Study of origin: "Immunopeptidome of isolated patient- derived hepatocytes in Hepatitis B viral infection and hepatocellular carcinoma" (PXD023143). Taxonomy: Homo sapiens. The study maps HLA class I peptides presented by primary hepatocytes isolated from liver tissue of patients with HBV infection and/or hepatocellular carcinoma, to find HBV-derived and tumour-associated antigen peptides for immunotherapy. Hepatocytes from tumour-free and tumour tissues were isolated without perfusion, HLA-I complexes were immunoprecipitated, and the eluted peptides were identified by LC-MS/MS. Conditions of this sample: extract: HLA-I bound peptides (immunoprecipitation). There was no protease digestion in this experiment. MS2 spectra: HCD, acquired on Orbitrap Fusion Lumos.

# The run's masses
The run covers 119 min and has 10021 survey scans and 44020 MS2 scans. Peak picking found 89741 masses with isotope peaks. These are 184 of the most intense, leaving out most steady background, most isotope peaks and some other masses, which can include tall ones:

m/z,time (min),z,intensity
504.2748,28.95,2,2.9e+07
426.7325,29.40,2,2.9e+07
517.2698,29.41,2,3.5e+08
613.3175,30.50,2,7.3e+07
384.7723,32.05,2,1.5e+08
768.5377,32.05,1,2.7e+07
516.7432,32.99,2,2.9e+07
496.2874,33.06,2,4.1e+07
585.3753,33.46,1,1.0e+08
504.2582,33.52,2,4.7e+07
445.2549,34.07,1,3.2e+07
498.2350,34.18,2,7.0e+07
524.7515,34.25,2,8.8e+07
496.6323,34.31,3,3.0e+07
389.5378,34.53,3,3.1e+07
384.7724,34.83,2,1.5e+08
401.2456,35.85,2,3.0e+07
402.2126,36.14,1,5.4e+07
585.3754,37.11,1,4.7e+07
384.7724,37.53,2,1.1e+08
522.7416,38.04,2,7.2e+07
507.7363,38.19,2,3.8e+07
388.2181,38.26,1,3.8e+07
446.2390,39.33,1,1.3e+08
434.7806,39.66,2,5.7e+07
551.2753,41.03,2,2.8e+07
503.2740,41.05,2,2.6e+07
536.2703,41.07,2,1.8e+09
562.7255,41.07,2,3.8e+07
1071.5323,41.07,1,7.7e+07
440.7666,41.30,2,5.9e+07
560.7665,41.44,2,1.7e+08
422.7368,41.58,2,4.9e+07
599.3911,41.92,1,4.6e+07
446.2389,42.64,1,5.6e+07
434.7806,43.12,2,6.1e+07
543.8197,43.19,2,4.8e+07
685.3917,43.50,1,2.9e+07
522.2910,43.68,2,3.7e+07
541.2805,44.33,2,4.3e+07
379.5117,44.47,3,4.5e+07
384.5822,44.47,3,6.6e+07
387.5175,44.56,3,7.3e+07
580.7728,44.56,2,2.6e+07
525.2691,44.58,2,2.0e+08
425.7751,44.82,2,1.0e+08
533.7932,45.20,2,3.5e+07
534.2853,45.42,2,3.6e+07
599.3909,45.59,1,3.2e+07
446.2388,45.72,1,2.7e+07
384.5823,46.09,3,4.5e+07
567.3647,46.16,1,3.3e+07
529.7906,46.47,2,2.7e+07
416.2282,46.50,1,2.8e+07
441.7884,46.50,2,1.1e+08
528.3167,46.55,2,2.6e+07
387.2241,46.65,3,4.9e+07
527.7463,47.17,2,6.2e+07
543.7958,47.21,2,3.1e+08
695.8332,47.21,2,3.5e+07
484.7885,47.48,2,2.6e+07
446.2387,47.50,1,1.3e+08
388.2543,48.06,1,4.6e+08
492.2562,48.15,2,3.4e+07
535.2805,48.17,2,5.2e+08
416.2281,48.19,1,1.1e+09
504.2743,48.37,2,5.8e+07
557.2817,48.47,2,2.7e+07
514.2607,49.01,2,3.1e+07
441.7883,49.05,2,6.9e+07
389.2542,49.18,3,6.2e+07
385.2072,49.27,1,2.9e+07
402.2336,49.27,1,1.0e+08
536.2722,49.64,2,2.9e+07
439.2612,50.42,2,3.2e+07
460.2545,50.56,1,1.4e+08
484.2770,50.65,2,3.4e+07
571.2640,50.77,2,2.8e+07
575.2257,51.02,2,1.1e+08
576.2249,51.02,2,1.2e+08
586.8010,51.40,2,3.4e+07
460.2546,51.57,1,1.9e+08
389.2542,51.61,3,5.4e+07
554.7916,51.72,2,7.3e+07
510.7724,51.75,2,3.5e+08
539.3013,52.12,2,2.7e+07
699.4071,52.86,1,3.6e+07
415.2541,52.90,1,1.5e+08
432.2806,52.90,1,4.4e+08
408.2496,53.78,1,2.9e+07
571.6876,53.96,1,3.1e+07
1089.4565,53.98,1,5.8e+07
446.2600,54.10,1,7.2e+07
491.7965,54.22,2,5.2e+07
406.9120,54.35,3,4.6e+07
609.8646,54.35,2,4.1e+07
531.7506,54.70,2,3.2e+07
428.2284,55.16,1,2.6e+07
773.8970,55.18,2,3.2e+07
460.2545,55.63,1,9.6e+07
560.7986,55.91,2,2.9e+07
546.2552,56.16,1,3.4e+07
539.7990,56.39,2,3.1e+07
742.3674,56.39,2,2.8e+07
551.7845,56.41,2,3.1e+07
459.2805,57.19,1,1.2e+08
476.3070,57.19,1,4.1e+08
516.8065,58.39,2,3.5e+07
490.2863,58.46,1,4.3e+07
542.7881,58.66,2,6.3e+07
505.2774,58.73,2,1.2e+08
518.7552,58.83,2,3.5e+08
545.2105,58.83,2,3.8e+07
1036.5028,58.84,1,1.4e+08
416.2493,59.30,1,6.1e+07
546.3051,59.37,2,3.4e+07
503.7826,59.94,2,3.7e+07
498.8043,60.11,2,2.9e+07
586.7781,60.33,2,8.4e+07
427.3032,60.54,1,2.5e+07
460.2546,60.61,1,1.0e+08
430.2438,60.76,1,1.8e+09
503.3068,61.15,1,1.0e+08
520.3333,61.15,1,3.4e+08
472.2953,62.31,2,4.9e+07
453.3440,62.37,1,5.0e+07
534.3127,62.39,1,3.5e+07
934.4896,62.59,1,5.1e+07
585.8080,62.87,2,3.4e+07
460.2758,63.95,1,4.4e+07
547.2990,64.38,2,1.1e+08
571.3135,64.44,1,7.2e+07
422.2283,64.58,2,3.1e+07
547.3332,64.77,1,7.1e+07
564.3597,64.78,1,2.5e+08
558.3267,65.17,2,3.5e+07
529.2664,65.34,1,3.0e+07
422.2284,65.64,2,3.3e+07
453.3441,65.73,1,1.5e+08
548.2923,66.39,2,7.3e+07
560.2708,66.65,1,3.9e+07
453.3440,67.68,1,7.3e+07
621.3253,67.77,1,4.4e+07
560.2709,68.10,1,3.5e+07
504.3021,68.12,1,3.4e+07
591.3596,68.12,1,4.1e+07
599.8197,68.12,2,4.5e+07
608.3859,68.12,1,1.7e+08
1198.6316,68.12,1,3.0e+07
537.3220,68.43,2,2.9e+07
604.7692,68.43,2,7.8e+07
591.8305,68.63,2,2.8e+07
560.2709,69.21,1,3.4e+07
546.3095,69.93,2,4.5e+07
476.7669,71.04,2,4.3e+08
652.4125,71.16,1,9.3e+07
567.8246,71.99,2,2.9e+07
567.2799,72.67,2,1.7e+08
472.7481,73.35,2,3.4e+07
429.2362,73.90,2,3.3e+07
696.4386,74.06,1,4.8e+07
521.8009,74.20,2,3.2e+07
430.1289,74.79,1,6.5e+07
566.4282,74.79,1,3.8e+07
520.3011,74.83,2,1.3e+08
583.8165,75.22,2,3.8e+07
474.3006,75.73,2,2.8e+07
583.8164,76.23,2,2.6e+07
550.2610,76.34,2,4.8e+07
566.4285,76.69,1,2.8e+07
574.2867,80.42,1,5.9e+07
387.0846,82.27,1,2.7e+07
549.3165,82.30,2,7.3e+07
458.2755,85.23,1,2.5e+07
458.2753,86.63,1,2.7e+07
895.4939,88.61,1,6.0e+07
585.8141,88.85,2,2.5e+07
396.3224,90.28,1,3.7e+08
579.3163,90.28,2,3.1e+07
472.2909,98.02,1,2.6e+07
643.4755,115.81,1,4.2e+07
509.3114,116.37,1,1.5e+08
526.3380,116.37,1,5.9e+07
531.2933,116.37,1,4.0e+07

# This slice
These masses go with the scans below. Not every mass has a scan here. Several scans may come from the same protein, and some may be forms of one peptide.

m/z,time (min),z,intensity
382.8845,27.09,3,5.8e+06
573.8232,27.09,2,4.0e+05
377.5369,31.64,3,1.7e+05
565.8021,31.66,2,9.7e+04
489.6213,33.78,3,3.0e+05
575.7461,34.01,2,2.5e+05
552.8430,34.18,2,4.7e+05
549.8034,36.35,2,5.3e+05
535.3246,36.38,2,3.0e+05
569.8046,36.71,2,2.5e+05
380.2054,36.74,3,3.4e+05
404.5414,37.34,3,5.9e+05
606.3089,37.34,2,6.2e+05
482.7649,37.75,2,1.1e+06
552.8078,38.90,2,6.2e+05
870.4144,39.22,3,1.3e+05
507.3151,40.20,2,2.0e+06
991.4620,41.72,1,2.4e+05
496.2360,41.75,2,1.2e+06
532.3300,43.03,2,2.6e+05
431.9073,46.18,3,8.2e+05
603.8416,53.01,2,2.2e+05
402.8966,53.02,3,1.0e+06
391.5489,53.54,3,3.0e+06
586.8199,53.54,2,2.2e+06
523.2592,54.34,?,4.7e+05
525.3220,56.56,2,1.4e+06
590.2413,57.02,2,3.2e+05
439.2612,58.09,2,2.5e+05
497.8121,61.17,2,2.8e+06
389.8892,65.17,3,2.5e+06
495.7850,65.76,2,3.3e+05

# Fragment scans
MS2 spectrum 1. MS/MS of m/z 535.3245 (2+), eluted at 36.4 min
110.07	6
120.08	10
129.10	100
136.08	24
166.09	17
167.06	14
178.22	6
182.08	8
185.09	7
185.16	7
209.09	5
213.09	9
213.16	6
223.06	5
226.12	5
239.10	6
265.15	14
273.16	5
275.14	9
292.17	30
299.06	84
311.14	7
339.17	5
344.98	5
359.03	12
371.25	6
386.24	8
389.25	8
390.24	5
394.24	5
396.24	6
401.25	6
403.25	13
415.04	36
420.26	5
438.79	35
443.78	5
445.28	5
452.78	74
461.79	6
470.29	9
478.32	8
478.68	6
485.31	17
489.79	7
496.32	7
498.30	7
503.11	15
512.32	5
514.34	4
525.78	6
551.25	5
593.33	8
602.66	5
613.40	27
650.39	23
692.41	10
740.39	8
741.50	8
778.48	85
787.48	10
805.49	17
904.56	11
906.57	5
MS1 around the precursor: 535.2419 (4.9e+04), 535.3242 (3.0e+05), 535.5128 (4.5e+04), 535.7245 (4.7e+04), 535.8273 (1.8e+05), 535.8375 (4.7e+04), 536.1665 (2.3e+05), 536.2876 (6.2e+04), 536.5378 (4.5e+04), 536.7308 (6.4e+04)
Ion assignments: 778.48 = y7; 452.78 = b8(2+); 292.17 = b2; 136.08 = immonium Y; 650.39 = y6; 166.09 = y1; 805.49 = b7; 265.15 = y2; 403.25 = b7(2+); 904.56 = b8; 692.41 = b6; 120.08 = immonium F; 787.48 = b7-18; 275.14 = b2-17; 386.24 = internal SGKL; 401.25 = internal KKSG; 394.24 = b7-18(2+); 443.78 = b8-18(2+); 420.26 = b3; 906.57 = y8; 273.16 = internal KSG; 445.28 = y8-17(2+)
ID: YKKSGKLVF
Assignment confidence: 99%
Source protein: Small COPII coat GTPase SAR1A (SAR1A, Q9NR31)

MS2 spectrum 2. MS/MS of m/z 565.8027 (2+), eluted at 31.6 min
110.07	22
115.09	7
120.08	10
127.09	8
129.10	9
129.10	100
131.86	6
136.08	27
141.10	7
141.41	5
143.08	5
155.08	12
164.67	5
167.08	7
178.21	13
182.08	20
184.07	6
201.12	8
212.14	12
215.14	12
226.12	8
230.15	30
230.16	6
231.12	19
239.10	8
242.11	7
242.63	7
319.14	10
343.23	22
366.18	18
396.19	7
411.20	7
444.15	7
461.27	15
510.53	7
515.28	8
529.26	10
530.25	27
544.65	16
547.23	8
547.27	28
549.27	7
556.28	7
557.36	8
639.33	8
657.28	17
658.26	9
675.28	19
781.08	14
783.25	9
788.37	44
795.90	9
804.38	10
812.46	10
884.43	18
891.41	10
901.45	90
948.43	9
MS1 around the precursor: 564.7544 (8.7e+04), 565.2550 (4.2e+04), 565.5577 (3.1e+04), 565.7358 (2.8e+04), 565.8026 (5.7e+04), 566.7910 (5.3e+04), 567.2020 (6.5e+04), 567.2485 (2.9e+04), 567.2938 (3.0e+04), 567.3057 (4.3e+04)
Ion assignments: 901.45 = y7; 788.37 = y6; 230.15 = b2; 136.08 = immonium Y; 110.07 = immonium H; 343.23 = b3; 182.08 = y1; 675.28 = y5; 884.43 = y7-17; 212.14 = b2-18; 812.46 = b7; 319.14 = y2; 658.26 = y5-17; 515.28 = y8(2+); 547.23 = y4
ID: TKLIQNNHY
Assignment confidence: 99%
Source protein: Spectrin alpha chain, non-erythrocytic 1 (SPTAN1, Q13813)

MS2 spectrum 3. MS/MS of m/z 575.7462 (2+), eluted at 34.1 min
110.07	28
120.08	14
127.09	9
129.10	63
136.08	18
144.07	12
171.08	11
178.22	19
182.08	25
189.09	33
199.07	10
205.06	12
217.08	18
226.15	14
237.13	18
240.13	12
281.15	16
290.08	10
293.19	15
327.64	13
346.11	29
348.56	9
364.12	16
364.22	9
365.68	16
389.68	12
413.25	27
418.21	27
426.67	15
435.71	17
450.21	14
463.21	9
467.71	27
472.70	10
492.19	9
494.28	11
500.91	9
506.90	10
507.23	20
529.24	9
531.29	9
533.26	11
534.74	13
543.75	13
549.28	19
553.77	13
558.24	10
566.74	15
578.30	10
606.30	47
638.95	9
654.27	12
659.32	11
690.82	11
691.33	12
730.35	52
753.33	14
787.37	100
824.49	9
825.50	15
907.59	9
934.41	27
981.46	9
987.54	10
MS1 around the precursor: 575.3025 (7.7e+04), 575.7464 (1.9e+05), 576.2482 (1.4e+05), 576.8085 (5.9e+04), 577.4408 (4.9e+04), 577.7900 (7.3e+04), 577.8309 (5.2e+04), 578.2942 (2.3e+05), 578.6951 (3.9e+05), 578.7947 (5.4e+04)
Ion assignments: 787.37 = y7; 730.35 = y6; 189.09 = a2; 346.11 = b3-18; 110.07 = immonium H; 418.21 = y3; 934.41 = y8; 467.71 = y8(2+); 182.08 = y1; 549.28 = internal PSQHV; 217.08 = b2; 136.08 = immonium Y; 237.13 = internal HV; 435.71 = y8-64(2+); 364.12 = b3; 365.68 = y6(2+); 281.15 = y2; 566.74 = precursor-18(2+); 426.67 = b8-18(2+); 450.21 = internal PSQH; 543.75 = precursor-64(2+); 205.06 = internal M(+15.99)G; 199.07 = b2-18; 529.24 = y4-17
ID: DTM(+15.99)GPSQHVY
Assignment confidence: 99%
Source protein: Granulocyte colony-stimulating factor receptor (CSF3R, Q99062)

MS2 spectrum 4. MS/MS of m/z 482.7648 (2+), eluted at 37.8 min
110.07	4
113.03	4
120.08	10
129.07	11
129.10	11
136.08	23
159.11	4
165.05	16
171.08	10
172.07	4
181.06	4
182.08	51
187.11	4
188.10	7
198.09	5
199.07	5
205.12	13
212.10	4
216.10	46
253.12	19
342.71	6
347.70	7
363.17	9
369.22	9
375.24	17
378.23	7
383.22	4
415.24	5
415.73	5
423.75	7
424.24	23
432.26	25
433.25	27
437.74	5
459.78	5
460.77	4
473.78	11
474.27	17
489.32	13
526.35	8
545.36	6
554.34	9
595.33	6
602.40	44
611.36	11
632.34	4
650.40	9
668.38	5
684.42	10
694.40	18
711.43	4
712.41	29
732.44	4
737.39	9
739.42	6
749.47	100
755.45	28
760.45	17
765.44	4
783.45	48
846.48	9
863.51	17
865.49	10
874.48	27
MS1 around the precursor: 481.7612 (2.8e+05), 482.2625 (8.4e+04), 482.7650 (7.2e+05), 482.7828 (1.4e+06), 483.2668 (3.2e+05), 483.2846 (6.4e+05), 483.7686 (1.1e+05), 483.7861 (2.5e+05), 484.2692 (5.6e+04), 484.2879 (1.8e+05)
Ion assignments: 182.08 = y1; 783.45 = b8; 712.41 = b7; 755.45 = a8; 136.08 = immonium Y; 253.12 = y2; 694.40 = b7-18; 611.36 = b6; 554.34 = b5; 737.39 = y7; 526.35 = a5; 347.70 = b7-18(2+); 765.44 = b8-18; 383.22 = b8-18(2+)
ID: VQRGIGTAY
Assignment confidence: 99%
Source protein: Serine/threonine-protein kinase MRCK beta (CDC42BPB, Q9Y5S2)
Further peaks fit a co-eluting peptide: TNFLRKSV (2+, m/z 482.78): 205.12 = y2; 216.10 = b2; 363.17 = b3; 489.32 = y4; 602.40 = y5; 749.47 = y6; 760.45 = b6; 863.51 = y7

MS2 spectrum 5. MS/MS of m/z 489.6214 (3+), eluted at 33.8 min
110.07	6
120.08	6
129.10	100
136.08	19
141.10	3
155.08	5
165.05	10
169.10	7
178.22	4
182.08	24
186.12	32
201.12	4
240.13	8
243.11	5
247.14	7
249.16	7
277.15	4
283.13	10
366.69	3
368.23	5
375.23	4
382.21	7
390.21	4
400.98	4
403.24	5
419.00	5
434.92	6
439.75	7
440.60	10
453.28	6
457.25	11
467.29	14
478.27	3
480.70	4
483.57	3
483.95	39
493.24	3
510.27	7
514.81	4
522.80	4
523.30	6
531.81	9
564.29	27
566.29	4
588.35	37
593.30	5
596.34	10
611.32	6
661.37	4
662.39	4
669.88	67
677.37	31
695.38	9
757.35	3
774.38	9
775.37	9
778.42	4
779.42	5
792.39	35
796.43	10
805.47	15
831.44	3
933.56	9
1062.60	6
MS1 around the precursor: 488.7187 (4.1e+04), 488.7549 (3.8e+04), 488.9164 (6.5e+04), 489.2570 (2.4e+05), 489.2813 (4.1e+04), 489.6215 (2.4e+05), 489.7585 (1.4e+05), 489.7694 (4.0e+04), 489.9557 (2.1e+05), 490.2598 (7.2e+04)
Ion assignments: 669.88 = y10(2+); 483.95 = precursor-17(3+); 588.35 = y9(2+); 677.37 = y5; 564.29 = y4; 136.08 = immonium Y; 805.47 = y6; 467.29 = y7(2+); 531.81 = y8(2+); 933.56 = y7; 249.16 = internal YL-28; 1062.60 = y8; 120.08 = immonium F; 403.24 = y6(2+); 243.11 = internal NQ; 522.80 = y8-18(2+); 662.39 = b5; 661.37 = y10-17(2+); 277.15 = internal YL
ID: KYLEKKINQRF
Assignment confidence: 99%
Source protein: Flavin-containing monooxygenase 5 (FMO5, P49326)

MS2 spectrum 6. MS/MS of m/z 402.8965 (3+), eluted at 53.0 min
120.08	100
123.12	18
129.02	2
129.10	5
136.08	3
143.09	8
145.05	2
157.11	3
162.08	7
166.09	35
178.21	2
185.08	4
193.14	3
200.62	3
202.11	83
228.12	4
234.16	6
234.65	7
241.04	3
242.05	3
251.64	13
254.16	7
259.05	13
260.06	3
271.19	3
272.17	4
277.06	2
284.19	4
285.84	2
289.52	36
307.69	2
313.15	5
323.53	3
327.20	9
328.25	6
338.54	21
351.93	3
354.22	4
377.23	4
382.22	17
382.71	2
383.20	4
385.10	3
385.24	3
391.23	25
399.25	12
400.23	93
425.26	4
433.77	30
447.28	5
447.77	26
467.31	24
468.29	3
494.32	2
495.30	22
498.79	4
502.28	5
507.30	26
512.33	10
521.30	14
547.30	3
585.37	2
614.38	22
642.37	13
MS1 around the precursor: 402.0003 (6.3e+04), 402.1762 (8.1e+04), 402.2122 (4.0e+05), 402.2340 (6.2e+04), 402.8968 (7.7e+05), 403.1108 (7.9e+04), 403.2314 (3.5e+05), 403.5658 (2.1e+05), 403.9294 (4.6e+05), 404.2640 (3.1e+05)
Ion assignments: 120.08 = immonium F; 400.23 = b3; 166.09 = y1; 447.77 = b7(2+); 391.23 = b6(2+); 495.30 = internal PRQI; 382.22 = b3-18; 521.30 = b8(2+); 642.37 = internal PRQIF; 327.20 = b5(2+); 254.16 = internal PR; 313.15 = y2; 383.20 = b3-17; 200.62 = b3(2+); 382.71 = b6-17(2+)
ID: RKDPRQIFF
Assignment confidence: 99%
Source protein: Large ribosomal subunit protein uL15m (MRPL15, Q9P015)

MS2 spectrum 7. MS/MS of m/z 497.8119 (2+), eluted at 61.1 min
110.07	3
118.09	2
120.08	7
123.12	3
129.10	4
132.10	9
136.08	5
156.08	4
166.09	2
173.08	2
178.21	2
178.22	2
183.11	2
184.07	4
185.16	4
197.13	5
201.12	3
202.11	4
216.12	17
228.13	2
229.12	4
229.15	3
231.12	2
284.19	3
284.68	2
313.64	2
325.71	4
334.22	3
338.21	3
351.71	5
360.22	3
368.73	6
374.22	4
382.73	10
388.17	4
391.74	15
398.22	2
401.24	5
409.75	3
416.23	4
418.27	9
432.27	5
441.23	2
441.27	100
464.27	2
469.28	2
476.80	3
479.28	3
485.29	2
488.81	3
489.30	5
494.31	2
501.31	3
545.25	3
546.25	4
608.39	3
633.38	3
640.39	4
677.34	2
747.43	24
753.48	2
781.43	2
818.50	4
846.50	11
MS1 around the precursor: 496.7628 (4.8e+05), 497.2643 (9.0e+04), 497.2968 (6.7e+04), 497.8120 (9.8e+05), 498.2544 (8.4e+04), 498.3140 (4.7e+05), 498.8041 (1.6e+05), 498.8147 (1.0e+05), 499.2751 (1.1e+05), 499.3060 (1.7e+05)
Ion assignments: 747.43 = b6-17; 846.50 = b7-17; 382.73 = b6(2+); 132.10 = y1; 197.13 = a2; 489.30 = precursor-17(2+); 432.27 = b7(2+); 374.22 = b6-17(2+); 325.71 = b5(2+); 640.39 = y5-17; 501.31 = y4; 488.81 = precursor-18(2+); 338.21 = b3; 633.38 = b5-17; 753.48 = y6-17; 494.31 = b4
ID: (-17.03)-QILRRNVL
Assignment confidence: 98%
Source protein: Interleukin-4 receptor subunit alpha (IL4R, P24394)

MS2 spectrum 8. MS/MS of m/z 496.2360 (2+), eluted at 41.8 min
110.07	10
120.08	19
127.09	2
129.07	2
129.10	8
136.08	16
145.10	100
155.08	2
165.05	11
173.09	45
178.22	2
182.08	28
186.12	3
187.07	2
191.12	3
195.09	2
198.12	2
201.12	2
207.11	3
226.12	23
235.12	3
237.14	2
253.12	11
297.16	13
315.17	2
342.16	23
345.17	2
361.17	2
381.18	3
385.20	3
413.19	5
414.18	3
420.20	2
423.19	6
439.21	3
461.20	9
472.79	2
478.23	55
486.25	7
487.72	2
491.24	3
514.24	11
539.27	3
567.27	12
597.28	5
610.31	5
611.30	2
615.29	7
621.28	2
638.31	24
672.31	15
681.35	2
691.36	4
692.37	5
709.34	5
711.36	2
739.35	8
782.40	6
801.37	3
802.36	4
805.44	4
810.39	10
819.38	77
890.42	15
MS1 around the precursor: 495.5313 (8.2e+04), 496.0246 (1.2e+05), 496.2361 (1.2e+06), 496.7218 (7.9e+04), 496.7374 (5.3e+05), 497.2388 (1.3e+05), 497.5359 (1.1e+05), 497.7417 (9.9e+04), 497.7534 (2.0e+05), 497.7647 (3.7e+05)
Ion assignments: 145.10 = a2; 819.38 = y7; 478.23 = y4; 173.09 = b2; 182.08 = y1; 226.12 = internal PQ; 342.16 = internal FGH; 120.08 = immonium F; 136.08 = immonium Y; 672.31 = y6; 890.42 = y8; 297.16 = internal PQA; 514.24 = b5; 253.12 = y2; 110.07 = immonium H; 810.39 = b8; 461.20 = y4-17; 739.35 = b7; 486.25 = a5; 615.29 = y5; 782.40 = a8; 413.19 = internal AFGH; 802.36 = y7-17; 235.12 = internal HP; 381.18 = y3; 439.21 = internal FGHP; 155.08 = b2-18; 711.36 = a7; 361.17 = b7-18(2+); 420.20 = internal GHPQ; 195.09 = internal GH; 198.12 = internal PQ-28
ID: TAFGHPQAY
Assignment confidence: 99%
Source protein: Sorting nexin-9 (SNX9, Q9Y5X1)

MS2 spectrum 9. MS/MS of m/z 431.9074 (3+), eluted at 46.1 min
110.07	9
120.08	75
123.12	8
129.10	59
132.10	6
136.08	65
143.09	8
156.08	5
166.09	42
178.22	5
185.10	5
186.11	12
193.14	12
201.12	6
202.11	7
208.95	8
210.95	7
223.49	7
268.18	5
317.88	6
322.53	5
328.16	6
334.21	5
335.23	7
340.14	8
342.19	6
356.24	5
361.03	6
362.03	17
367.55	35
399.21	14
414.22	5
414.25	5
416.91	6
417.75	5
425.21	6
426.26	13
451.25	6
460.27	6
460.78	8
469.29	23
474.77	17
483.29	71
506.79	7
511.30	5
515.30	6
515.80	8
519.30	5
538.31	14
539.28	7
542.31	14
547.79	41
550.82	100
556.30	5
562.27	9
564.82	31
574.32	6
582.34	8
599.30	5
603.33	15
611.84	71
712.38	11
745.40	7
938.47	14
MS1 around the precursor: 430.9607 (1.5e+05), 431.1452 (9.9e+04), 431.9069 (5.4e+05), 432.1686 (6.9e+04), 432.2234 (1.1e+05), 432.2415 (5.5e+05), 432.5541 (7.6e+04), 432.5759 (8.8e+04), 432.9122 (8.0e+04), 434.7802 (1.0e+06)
Ion assignments: 120.08 = immonium F; 483.29 = b8(2+); 611.84 = y9(2+); 136.08 = immonium Y; 166.09 = y1; 547.79 = y8(2+); 564.82 = b9(2+); 474.77 = b8-17(2+); 603.33 = y9-17(2+); 938.47 = y7; 426.26 = b7(2+); 712.38 = y5; 582.34 = b5; 539.28 = y8-17(2+); 556.30 = b9-17(2+); 356.24 = b3; 417.75 = b7-17(2+); 511.30 = internal KRPE
ID: AKRPELRNYF
Assignment confidence: 99%
Source protein: Long-chain-fatty-acid--CoA ligase 1 (ACSL1, P33121)

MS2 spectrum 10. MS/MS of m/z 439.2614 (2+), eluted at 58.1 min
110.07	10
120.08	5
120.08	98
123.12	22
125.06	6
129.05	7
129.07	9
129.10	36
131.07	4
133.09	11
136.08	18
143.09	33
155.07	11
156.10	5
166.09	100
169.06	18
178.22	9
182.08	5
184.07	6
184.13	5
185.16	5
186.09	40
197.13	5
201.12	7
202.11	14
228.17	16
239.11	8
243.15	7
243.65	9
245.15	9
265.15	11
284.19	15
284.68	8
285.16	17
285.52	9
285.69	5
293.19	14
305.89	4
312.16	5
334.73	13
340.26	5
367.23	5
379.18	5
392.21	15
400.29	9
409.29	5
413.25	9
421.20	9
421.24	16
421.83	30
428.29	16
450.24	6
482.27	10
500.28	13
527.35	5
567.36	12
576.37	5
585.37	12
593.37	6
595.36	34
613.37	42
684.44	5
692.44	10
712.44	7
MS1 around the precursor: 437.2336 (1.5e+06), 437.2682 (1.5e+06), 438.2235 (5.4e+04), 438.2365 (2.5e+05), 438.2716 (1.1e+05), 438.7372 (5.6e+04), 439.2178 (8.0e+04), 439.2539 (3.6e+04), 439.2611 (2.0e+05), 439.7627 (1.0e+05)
Ion assignments: 166.09 = y1; 120.08 = immonium F; 613.37 = b6; 186.09 = b2; 595.36 = b6-18; 169.06 = b2-17; 285.16 = b3; 228.17 = internal VK; 428.29 = internal VKSI; 500.28 = b5; 585.37 = a6; 265.15 = y2; 482.27 = b5-18; 692.44 = y6; 413.25 = b4; 712.44 = b7; 201.12 = internal SI; 593.37 = y5; 684.44 = a7
ID: GQVKSIVF
Assignment confidence: 99%
Source protein: ATP-dependent RNA helicase TDRD9 (TDRD9, Q8NDG6)

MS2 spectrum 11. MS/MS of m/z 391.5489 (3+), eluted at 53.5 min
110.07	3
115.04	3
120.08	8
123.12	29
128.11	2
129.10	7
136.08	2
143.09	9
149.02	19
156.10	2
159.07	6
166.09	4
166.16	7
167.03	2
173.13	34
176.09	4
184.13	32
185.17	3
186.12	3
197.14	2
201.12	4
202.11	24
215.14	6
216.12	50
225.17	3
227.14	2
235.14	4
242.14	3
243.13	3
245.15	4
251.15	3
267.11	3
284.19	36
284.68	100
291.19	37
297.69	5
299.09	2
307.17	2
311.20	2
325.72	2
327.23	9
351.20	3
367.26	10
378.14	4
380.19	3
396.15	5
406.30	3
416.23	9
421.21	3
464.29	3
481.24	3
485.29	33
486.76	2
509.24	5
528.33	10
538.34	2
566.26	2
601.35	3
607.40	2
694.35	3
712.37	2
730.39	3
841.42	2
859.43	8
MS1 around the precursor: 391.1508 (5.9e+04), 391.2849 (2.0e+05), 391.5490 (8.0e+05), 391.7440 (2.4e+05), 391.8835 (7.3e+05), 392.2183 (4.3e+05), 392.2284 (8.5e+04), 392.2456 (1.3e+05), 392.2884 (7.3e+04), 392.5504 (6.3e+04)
Ion assignments: 173.13 = a2; 859.43 = y7; 120.08 = immonium F; 166.09 = y1; 201.12 = b2; 730.39 = y6; 601.35 = y5; 464.29 = y4; 110.07 = immonium H; 351.20 = y3; 421.21 = y7-18(2+); 712.37 = y6-18; 486.76 = y8(2+); 841.42 = y7-18
ID: TVIEEHLGKF
Assignment confidence: 90%
Source protein: Ribosomal protein uL30-like (RPL7L1, Q6DKI1)

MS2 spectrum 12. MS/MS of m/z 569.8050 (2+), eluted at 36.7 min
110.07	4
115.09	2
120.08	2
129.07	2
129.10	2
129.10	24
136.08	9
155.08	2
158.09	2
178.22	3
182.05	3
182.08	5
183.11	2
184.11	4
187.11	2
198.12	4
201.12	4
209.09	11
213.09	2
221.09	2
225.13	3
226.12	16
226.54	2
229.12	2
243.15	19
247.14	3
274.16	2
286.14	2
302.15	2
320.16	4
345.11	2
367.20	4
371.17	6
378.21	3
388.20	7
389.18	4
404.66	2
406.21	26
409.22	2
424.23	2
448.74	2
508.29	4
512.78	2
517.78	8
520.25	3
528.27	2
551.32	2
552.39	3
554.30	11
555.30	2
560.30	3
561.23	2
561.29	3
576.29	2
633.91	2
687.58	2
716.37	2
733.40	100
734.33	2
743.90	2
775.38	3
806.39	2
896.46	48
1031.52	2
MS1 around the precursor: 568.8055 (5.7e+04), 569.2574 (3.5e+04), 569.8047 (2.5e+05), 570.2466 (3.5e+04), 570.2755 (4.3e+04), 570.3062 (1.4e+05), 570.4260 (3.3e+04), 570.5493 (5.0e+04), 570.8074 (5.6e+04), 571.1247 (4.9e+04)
Ion assignments: 733.40 = y6; 896.46 = y7; 406.21 = b3; 243.15 = b2; 226.12 = b2-17; 136.08 = immonium Y; 388.20 = b3-18; 182.08 = y1; 389.18 = b3-17; 367.20 = y6(2+); 508.29 = y4; 561.29 = precursor-17(2+); 225.13 = b2-18; 378.21 = a3; 512.78 = y8(2+); 409.22 = y3; 448.74 = y7(2+); 716.37 = y6-17
ID: NKYPQVRAY
Assignment confidence: 99%
Source protein: Sorting nexin-29 (SNX29, Q8TEQ0)

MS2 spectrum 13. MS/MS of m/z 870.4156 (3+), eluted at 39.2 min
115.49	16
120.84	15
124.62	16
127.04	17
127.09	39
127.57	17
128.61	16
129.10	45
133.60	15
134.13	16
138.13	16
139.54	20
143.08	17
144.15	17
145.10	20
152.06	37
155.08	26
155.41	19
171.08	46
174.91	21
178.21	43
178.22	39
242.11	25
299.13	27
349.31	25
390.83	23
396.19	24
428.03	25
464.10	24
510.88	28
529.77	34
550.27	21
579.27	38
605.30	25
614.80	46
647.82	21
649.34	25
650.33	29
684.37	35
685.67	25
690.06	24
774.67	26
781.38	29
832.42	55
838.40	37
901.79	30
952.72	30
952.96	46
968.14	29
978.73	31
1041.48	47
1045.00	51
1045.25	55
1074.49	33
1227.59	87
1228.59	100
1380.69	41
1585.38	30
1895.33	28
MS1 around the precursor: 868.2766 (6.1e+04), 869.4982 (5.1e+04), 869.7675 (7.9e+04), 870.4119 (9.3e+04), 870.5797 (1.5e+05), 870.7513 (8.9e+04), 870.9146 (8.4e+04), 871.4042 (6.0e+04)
Ion assignments: none
ID: unknown

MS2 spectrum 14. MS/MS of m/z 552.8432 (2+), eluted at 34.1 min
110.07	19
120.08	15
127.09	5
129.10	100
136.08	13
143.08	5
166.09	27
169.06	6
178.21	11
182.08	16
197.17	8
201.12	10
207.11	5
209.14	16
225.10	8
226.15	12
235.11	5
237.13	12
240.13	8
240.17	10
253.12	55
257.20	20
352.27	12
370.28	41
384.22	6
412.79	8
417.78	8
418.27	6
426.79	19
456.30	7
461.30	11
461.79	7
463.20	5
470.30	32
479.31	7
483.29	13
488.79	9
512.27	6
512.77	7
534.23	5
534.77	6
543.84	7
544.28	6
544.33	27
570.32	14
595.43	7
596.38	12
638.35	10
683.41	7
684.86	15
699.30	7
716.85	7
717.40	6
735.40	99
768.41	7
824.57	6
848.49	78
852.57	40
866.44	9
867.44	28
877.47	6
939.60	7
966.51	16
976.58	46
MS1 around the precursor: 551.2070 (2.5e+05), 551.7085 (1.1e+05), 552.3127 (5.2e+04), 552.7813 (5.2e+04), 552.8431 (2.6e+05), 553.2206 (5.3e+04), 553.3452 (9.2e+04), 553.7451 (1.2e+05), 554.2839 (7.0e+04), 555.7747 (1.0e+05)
Ion assignments: 735.40 = y7; 848.49 = y8; 253.12 = y2; 976.58 = y9; 370.28 = b3; 852.57 = b8; 470.30 = b9(2+); 166.09 = y1; 544.33 = precursor-17(2+); 257.20 = b2; 426.79 = b8(2+); 120.08 = immonium F; 570.32 = internal PKGTVS; 483.29 = internal PKGTV; 352.27 = b3-18; 226.15 = internal PK; 461.30 = b9-18(2+); 201.12 = internal TV; 638.35 = y6; 240.17 = b2-17; 488.79 = y9(2+); 417.78 = b8-18(2+); 939.60 = b9; 461.79 = b9-17(2+); 595.43 = b5; 543.84 = precursor-18(2+); 418.27 = b8-17(2+); 717.40 = y7-18; 384.22 = internal PKGT; 824.57 = a8; 235.11 = y2-18
ID: KKLPKGTVSF
Assignment confidence: 99%
Source protein: Cold shock domain-containing protein E1 (CSDE1, O75534)

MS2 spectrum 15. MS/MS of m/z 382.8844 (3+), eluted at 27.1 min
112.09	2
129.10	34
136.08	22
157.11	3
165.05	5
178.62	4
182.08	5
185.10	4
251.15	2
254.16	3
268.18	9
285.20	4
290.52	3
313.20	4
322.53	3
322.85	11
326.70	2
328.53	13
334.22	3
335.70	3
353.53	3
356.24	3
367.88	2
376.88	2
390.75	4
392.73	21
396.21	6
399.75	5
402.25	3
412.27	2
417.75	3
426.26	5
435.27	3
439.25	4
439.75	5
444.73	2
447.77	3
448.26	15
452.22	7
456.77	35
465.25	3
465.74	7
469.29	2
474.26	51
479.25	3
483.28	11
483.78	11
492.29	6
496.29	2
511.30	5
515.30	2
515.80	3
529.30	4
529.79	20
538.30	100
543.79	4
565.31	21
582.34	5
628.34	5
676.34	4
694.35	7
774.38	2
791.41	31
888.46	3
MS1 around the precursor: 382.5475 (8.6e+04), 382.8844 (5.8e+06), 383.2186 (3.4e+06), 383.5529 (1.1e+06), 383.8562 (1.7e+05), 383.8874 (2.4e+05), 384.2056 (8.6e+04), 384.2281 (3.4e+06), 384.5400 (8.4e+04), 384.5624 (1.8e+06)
Compared with scan 9, the neutral mass is about 147.07 Da lighter. The peaks in common include that scan's b3, b5, b7(2+) and b8(2+). Shifted by that mass, divided by the ion's charge: that scan's y5 to 565.31 (y4 here), y7 to 791.41 (y6 here), y8(2+) to 474.26 (y7(2+) here), y9(2+) to 538.30 (y8(2+) here).
Ion assignments: 538.30 = y8(2+); 474.26 = y7(2+); 791.41 = y6; 136.08 = immonium Y; 565.31 = y4; 529.79 = y8-17(2+); 483.78 = b8(2+) 13C; 483.28 = b8(2+); 694.35 = y5; 452.22 = y3; 465.74 = y7-17(2+); 396.21 = y6(2+); 511.30 = internal KRPE; 182.08 = y1; 582.34 = b5; 426.26 = b7(2+); 285.20 = internal KR; 529.30 = y8-18(2+); 178.62 = b3(2+); 676.34 = y5-18; 356.24 = b3; 254.16 = internal RP; 417.75 = b7-17(2+); 465.25 = y7-18(2+); 112.09 = immonium R-17; 496.29 = internal RPEL; 376.88 = precursor-18(3+); 774.38 = y6-17
ID: AKRPELRNY
Assignment confidence: 99%
Source protein: Long-chain-fatty-acid--CoA ligase 1 (ACSL1, P33121)

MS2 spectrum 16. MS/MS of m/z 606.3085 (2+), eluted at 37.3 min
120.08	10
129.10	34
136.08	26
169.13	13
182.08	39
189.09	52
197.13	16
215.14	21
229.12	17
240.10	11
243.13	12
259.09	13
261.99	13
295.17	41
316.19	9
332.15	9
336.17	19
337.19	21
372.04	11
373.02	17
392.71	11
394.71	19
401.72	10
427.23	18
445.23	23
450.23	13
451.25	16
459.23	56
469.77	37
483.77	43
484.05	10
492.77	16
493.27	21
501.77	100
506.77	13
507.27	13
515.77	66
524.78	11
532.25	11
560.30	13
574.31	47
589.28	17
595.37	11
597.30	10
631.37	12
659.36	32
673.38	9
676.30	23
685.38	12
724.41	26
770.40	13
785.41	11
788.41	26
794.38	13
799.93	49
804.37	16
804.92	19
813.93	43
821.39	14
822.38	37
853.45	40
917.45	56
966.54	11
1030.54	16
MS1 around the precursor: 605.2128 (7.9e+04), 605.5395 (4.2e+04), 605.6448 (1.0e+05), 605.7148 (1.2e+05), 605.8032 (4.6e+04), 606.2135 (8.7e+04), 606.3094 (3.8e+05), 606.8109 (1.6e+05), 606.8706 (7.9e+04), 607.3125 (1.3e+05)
Ion assignments: 515.77 = b8(2+); 459.23 = b7(2+); 917.45 = b7; 574.31 = precursor-64(2+); 295.17 = y2; 853.45 = b7-64; 182.08 = y1; 659.36 = b5; 724.41 = b6-64; 788.41 = b6; 136.08 = immonium Y; 394.71 = b6(2+); 1030.54 = b8; 450.23 = b7-18(2+); 560.30 = b4; 507.27 = b8-18(2+) 13C; 506.77 = b8-18(2+); 770.40 = b6-18; 631.37 = a5; 966.54 = b8-64; 595.37 = b5-64; 597.30 = precursor-18(2+)
ID: RM(+15.99)KQVEELY
Assignment confidence: 99%
Source protein: Spectrin alpha chain, non-erythrocytic 1 (SPTAN1, Q13813)

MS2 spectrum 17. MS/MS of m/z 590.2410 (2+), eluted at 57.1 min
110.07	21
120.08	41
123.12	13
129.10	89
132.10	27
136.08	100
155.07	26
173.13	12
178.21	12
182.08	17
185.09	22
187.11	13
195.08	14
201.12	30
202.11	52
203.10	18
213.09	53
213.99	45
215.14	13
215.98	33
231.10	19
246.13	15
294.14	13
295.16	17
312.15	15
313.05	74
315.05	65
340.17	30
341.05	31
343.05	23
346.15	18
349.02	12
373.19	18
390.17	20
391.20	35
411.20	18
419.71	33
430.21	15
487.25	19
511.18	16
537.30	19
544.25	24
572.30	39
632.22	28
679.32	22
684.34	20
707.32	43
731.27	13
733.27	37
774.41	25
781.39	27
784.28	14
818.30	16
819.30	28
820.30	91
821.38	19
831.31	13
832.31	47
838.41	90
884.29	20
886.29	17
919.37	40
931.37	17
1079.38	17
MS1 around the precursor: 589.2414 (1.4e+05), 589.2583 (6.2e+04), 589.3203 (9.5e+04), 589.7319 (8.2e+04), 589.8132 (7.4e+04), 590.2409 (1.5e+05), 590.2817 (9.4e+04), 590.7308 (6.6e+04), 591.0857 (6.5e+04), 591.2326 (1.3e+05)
Ion assignments: none
ID: no confident match

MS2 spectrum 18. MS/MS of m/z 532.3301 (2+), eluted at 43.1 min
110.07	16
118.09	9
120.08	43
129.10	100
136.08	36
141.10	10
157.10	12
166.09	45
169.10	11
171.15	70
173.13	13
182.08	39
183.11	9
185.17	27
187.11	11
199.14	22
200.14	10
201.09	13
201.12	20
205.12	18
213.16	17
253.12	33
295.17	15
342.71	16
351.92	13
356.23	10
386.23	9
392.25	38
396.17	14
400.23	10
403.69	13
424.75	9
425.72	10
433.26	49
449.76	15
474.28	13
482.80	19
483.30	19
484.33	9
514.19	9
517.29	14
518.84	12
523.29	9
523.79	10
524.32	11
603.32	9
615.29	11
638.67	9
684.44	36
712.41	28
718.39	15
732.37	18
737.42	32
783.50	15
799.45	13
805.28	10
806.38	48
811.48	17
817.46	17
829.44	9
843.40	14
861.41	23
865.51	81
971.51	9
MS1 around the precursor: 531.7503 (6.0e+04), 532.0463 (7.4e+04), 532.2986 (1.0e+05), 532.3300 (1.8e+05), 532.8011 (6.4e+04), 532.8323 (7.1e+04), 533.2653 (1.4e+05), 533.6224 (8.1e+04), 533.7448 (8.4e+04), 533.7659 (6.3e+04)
Ion assignments: 865.51 = y7; 171.15 = a2; 433.26 = y7(2+); 182.08 = y1; 136.08 = immonium Y; 737.42 = y6; 199.14 = b2; 483.30 = y8(2+) 13C; 482.80 = y8(2+); 295.17 = y2; 474.28 = y8-17(2+); 356.23 = internal NKI; 424.75 = y7-17(2+); 484.33 = internal KNKI
ID: VVKNKISLY
Assignment confidence: 85%
Source protein: Flavin-containing monooxygenase 5 (FMO5, P49326)

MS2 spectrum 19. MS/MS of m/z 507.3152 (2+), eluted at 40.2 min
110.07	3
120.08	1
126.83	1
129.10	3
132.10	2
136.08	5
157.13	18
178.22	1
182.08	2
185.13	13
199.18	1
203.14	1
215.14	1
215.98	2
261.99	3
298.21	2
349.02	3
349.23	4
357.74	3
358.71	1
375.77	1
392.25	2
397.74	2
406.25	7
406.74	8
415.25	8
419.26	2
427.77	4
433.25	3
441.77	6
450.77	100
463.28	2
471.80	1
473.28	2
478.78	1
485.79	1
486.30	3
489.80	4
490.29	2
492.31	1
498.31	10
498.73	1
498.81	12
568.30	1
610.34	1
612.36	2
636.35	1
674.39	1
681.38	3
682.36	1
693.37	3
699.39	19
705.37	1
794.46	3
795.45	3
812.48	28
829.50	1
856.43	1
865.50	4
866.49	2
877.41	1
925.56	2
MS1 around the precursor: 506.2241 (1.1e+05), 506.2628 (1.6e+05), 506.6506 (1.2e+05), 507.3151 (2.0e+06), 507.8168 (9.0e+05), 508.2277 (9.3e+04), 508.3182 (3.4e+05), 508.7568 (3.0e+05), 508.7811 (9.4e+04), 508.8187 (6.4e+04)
Ion assignments: 812.48 = y7-17; 699.39 = y6-17; 157.13 = a2; 185.13 = b2; 498.81 = precursor-17(2+); 498.31 = precursor-18(2+); 406.74 = y7-17(2+); 415.25 = y7(2+); 406.25 = b7(2+); 441.77 = b8(2+); 865.50 = b8-17; 349.23 = b6(2+); 794.46 = b7-17; 433.25 = b8-17(2+); 463.28 = y8-17(2+); 397.74 = b7-17(2+); 925.56 = y8-17; 298.21 = b3; 612.36 = y5-17; 473.28 = y4; 132.10 = y1; 203.14 = y2; 471.80 = y8(2+); 358.71 = y6(2+); 829.50 = y7
ID: ALLSRRNAL
Assignment confidence: 99%
Source protein: Spectrin alpha chain, non-erythrocytic 1 (SPTAN1, Q13813)

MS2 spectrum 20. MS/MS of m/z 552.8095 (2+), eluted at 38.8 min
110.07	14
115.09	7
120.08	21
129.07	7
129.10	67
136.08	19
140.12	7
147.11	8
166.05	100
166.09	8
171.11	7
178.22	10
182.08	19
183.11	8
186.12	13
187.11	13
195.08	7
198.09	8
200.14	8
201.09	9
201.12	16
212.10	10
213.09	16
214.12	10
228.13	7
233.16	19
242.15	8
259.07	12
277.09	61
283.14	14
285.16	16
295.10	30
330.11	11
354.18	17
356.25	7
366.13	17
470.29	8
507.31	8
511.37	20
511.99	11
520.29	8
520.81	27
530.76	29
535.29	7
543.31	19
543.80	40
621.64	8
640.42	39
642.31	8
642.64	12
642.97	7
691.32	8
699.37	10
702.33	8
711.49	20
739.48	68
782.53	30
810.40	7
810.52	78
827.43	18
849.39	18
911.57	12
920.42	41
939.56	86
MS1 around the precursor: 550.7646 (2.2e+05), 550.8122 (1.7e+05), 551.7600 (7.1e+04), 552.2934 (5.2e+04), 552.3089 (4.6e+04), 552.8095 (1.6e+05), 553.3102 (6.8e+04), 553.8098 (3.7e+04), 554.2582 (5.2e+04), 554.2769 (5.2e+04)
Ion assignments: 166.05 = y1; 939.56 = b8; 810.52 = b7; 739.48 = b6; 277.09 = y2-18; 543.80 = precursor-18(2+); 640.42 = b5; 295.10 = y2; 782.53 = a7; 520.81 = precursor-64(2+); 511.37 = b4; 711.49 = a6; 366.13 = y3; 911.57 = a8; 201.09 = internal AE; 470.29 = b8(2+); 171.11 = internal VA
ID: RKLIEVAEM(+15.99)
Assignment confidence: 99%
Source protein: Sorting nexin-29 (SNX29, Q8TEQ0)

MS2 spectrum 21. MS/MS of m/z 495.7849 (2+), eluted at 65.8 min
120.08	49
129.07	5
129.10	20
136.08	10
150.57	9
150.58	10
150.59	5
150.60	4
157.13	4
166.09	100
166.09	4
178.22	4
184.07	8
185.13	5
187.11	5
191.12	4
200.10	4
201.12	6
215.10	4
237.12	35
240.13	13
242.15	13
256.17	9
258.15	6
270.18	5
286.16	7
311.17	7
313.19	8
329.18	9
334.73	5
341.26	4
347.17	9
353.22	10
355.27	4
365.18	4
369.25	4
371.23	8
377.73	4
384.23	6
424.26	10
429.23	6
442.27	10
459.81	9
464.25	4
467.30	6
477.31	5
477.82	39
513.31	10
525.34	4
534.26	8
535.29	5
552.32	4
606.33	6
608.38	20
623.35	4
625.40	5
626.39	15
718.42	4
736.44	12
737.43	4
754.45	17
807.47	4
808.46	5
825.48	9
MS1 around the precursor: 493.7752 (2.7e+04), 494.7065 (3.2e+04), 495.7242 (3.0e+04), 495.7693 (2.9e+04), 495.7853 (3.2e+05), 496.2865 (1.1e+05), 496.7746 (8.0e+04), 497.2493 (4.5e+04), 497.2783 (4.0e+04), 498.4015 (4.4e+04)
Ion assignments: 166.09 = y1; 120.08 = immonium F; 237.12 = y2; 608.38 = b6-18; 754.45 = b7; 626.39 = b6; 242.15 = internal LQ; 240.13 = b2-18; 736.44 = b7-18; 424.26 = b4-18; 442.27 = b4; 513.31 = b5; 353.22 = b3-18; 347.17 = y3-18; 256.17 = internal IAA; 825.48 = b8; 371.23 = b3; 313.19 = internal ALQ; 258.15 = b2; 384.23 = internal AALQ; 185.13 = internal IA; 808.46 = b8-17; 200.10 = internal QA; 369.25 = internal IAAL; 377.73 = b7(2+); 157.13 = internal IA-28; 365.18 = y3; 807.47 = b8-18
ID: EKIAALQAF
Assignment confidence: 99%
Source protein: Spectrin alpha chain, non-erythrocytic 1 (SPTAN1, Q13813)

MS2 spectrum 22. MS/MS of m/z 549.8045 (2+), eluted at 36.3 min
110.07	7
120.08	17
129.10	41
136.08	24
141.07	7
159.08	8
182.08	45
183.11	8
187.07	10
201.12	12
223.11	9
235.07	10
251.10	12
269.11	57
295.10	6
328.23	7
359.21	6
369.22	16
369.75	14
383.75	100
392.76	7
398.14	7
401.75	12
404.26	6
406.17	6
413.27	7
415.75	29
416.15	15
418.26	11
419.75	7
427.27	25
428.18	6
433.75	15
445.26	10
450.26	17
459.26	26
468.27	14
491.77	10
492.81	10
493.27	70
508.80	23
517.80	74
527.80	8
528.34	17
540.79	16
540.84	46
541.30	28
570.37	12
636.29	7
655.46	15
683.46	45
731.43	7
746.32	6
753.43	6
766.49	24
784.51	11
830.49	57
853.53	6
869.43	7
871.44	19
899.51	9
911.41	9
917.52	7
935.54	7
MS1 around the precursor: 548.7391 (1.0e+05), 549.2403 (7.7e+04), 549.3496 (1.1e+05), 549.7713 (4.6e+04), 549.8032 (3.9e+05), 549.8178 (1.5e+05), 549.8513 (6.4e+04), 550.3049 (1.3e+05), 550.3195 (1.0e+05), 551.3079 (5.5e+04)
Ion assignments: 517.80 = precursor-64(2+); 269.11 = y2; 830.49 = b7; 683.46 = b6; 182.08 = y1; 415.75 = b7(2+); 459.26 = b8(2+); 136.08 = immonium Y; 766.49 = b7-64; 871.44 = y7; 450.26 = b8-18(2+); 655.46 = a6; 416.15 = y3; 251.10 = y2-18; 570.37 = b5; 899.51 = b8-18; 398.14 = y3-18; 935.54 = y8-64; 917.52 = b8; 853.53 = b8-64
ID: VKRVSIM(+15.99)SY
Assignment confidence: 99%
Source protein: Sorting nexin-9 (SNX9, Q9Y5X1)

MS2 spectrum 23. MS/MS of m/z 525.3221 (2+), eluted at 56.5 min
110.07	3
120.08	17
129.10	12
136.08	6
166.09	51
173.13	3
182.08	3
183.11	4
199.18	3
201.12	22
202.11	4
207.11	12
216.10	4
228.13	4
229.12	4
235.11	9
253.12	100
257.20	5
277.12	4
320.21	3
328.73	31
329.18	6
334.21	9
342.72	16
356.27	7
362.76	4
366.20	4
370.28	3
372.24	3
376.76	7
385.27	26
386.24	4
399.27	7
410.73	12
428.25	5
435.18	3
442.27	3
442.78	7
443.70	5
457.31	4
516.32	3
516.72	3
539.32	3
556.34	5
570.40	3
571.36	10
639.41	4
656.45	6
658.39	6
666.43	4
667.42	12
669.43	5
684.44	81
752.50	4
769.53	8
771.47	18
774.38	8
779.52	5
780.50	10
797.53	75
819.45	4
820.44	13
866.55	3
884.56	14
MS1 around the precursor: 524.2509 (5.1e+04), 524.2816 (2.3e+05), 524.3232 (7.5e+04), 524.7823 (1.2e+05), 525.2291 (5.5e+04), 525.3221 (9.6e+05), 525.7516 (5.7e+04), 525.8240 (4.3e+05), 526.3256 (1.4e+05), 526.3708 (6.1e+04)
Ion assignments: 253.12 = y2; 684.44 = b6; 797.53 = b7; 166.09 = y1; 201.12 = internal VT; 120.08 = immonium F; 342.72 = b6(2+); 884.56 = b8; 667.42 = b6-17; 780.50 = b7-17; 571.36 = b5; 235.11 = y2-18; 334.21 = b6-17(2+); 769.53 = a7; 442.78 = b8(2+); 356.27 = b3; 399.27 = b7(2+); 656.45 = a6; 329.18 = internal TNI; 779.52 = b7-18; 257.20 = b2; 428.25 = internal VTNI; 216.10 = internal TN; 228.13 = internal NI; 457.31 = b4; 183.11 = internal VT-18; 366.20 = y3; 666.43 = b6-18; 173.13 = internal VT-28; 442.27 = internal TNII; 866.55 = b8-18; 516.32 = precursor-18(2+)
ID: KKVTNIISF
Assignment confidence: 99%
Source protein: Sorting nexin-29 (SNX29, Q8TEQ0)

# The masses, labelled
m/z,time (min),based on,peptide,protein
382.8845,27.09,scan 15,AKRPELRNY,ACSL1
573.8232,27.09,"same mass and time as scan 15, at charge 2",AKRPELRNY,ACSL1
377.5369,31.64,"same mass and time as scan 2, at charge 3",TKLIQNNHY,SPTAN1
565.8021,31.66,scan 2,TKLIQNNHY,SPTAN1
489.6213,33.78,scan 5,KYLEKKINQRF,FMO5
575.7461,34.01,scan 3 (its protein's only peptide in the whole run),DTM(+15.99)GPSQHVY,CSF3R (rests on one peptide)
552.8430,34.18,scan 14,KKLPKGTVSF,CSDE1
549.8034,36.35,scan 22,VKRVSIM(+15.99)SY,SNX9
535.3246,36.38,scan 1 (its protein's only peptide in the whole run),YKKSGKLVF,SAR1A (rests on one peptide)
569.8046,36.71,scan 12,NKYPQVRAY,SNX29
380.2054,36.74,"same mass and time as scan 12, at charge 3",NKYPQVRAY,SNX29
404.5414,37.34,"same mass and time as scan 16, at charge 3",RM(+15.99)KQVEELY,SPTAN1
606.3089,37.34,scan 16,RM(+15.99)KQVEELY,SPTAN1
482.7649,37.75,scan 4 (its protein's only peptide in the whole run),VQRGIGTAY,CDC42BPB (rests on one peptide)
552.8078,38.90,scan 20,RKLIEVAEM(+15.99),SNX29
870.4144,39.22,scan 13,not assigned,-
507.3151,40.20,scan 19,ALLSRRNAL,SPTAN1
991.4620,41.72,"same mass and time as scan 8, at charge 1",TAFGHPQAY,SNX9
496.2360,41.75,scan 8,TAFGHPQAY,SNX9
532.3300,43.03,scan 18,VVKNKISLY,FMO5
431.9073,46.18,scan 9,AKRPELRNYF,ACSL1
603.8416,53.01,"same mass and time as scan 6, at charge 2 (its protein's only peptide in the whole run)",RKDPRQIFF,MRPL15 (rests on one peptide)
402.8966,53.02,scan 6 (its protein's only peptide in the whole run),RKDPRQIFF,MRPL15 (rests on one peptide)
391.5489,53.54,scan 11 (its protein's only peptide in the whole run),TVIEEHLGKF,RPL7L1 (rests on one peptide)
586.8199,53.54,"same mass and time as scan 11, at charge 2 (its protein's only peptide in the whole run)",TVIEEHLGKF,RPL7L1 (rests on one peptide)
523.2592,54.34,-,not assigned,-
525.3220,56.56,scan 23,KKVTNIISF,SNX29
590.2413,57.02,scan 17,not assigned,-
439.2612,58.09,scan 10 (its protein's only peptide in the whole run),GQVKSIVF,TDRD9 (rests on one peptide)
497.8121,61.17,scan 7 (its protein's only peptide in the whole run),(-17.03)-QILRRNVL,IL4R (rests on one peptide)
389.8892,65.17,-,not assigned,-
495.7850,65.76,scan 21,EKIAALQAF,SPTAN1

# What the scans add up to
- Scans 2, 16, 19 and 21: 4 peptides of Spectrin alpha chain, non-erythrocytic 1 (SPTAN1, Q13813). These scans cover residues 531-539, 550-558, 1065-1073 and 1499-1507 of its 2472 residues.
- Scans 5 and 18: 2 peptides of Flavin-containing monooxygenase 5 (FMO5, P49326). These scans cover residues 255-265 and 345-353 of its 533 residues.
- Scans 8 and 22: 2 peptides of Sorting nexin-9 (SNX9, Q9Y5X1). These scans cover residues 146-154 and 538-546 of its 595 residues.
- Scans 9 and 15: 2 peptides of Long-chain-fatty-acid--CoA ligase 1 (ACSL1, P33121). These scans cover residues 676-685 of its 698 residues.
- Scans 12, 20 and 23: 3 peptides of Sorting nexin-29 (SNX29, Q8TEQ0). These scans cover residues 261-269, 590-598 and 707-715 of its 813 residues.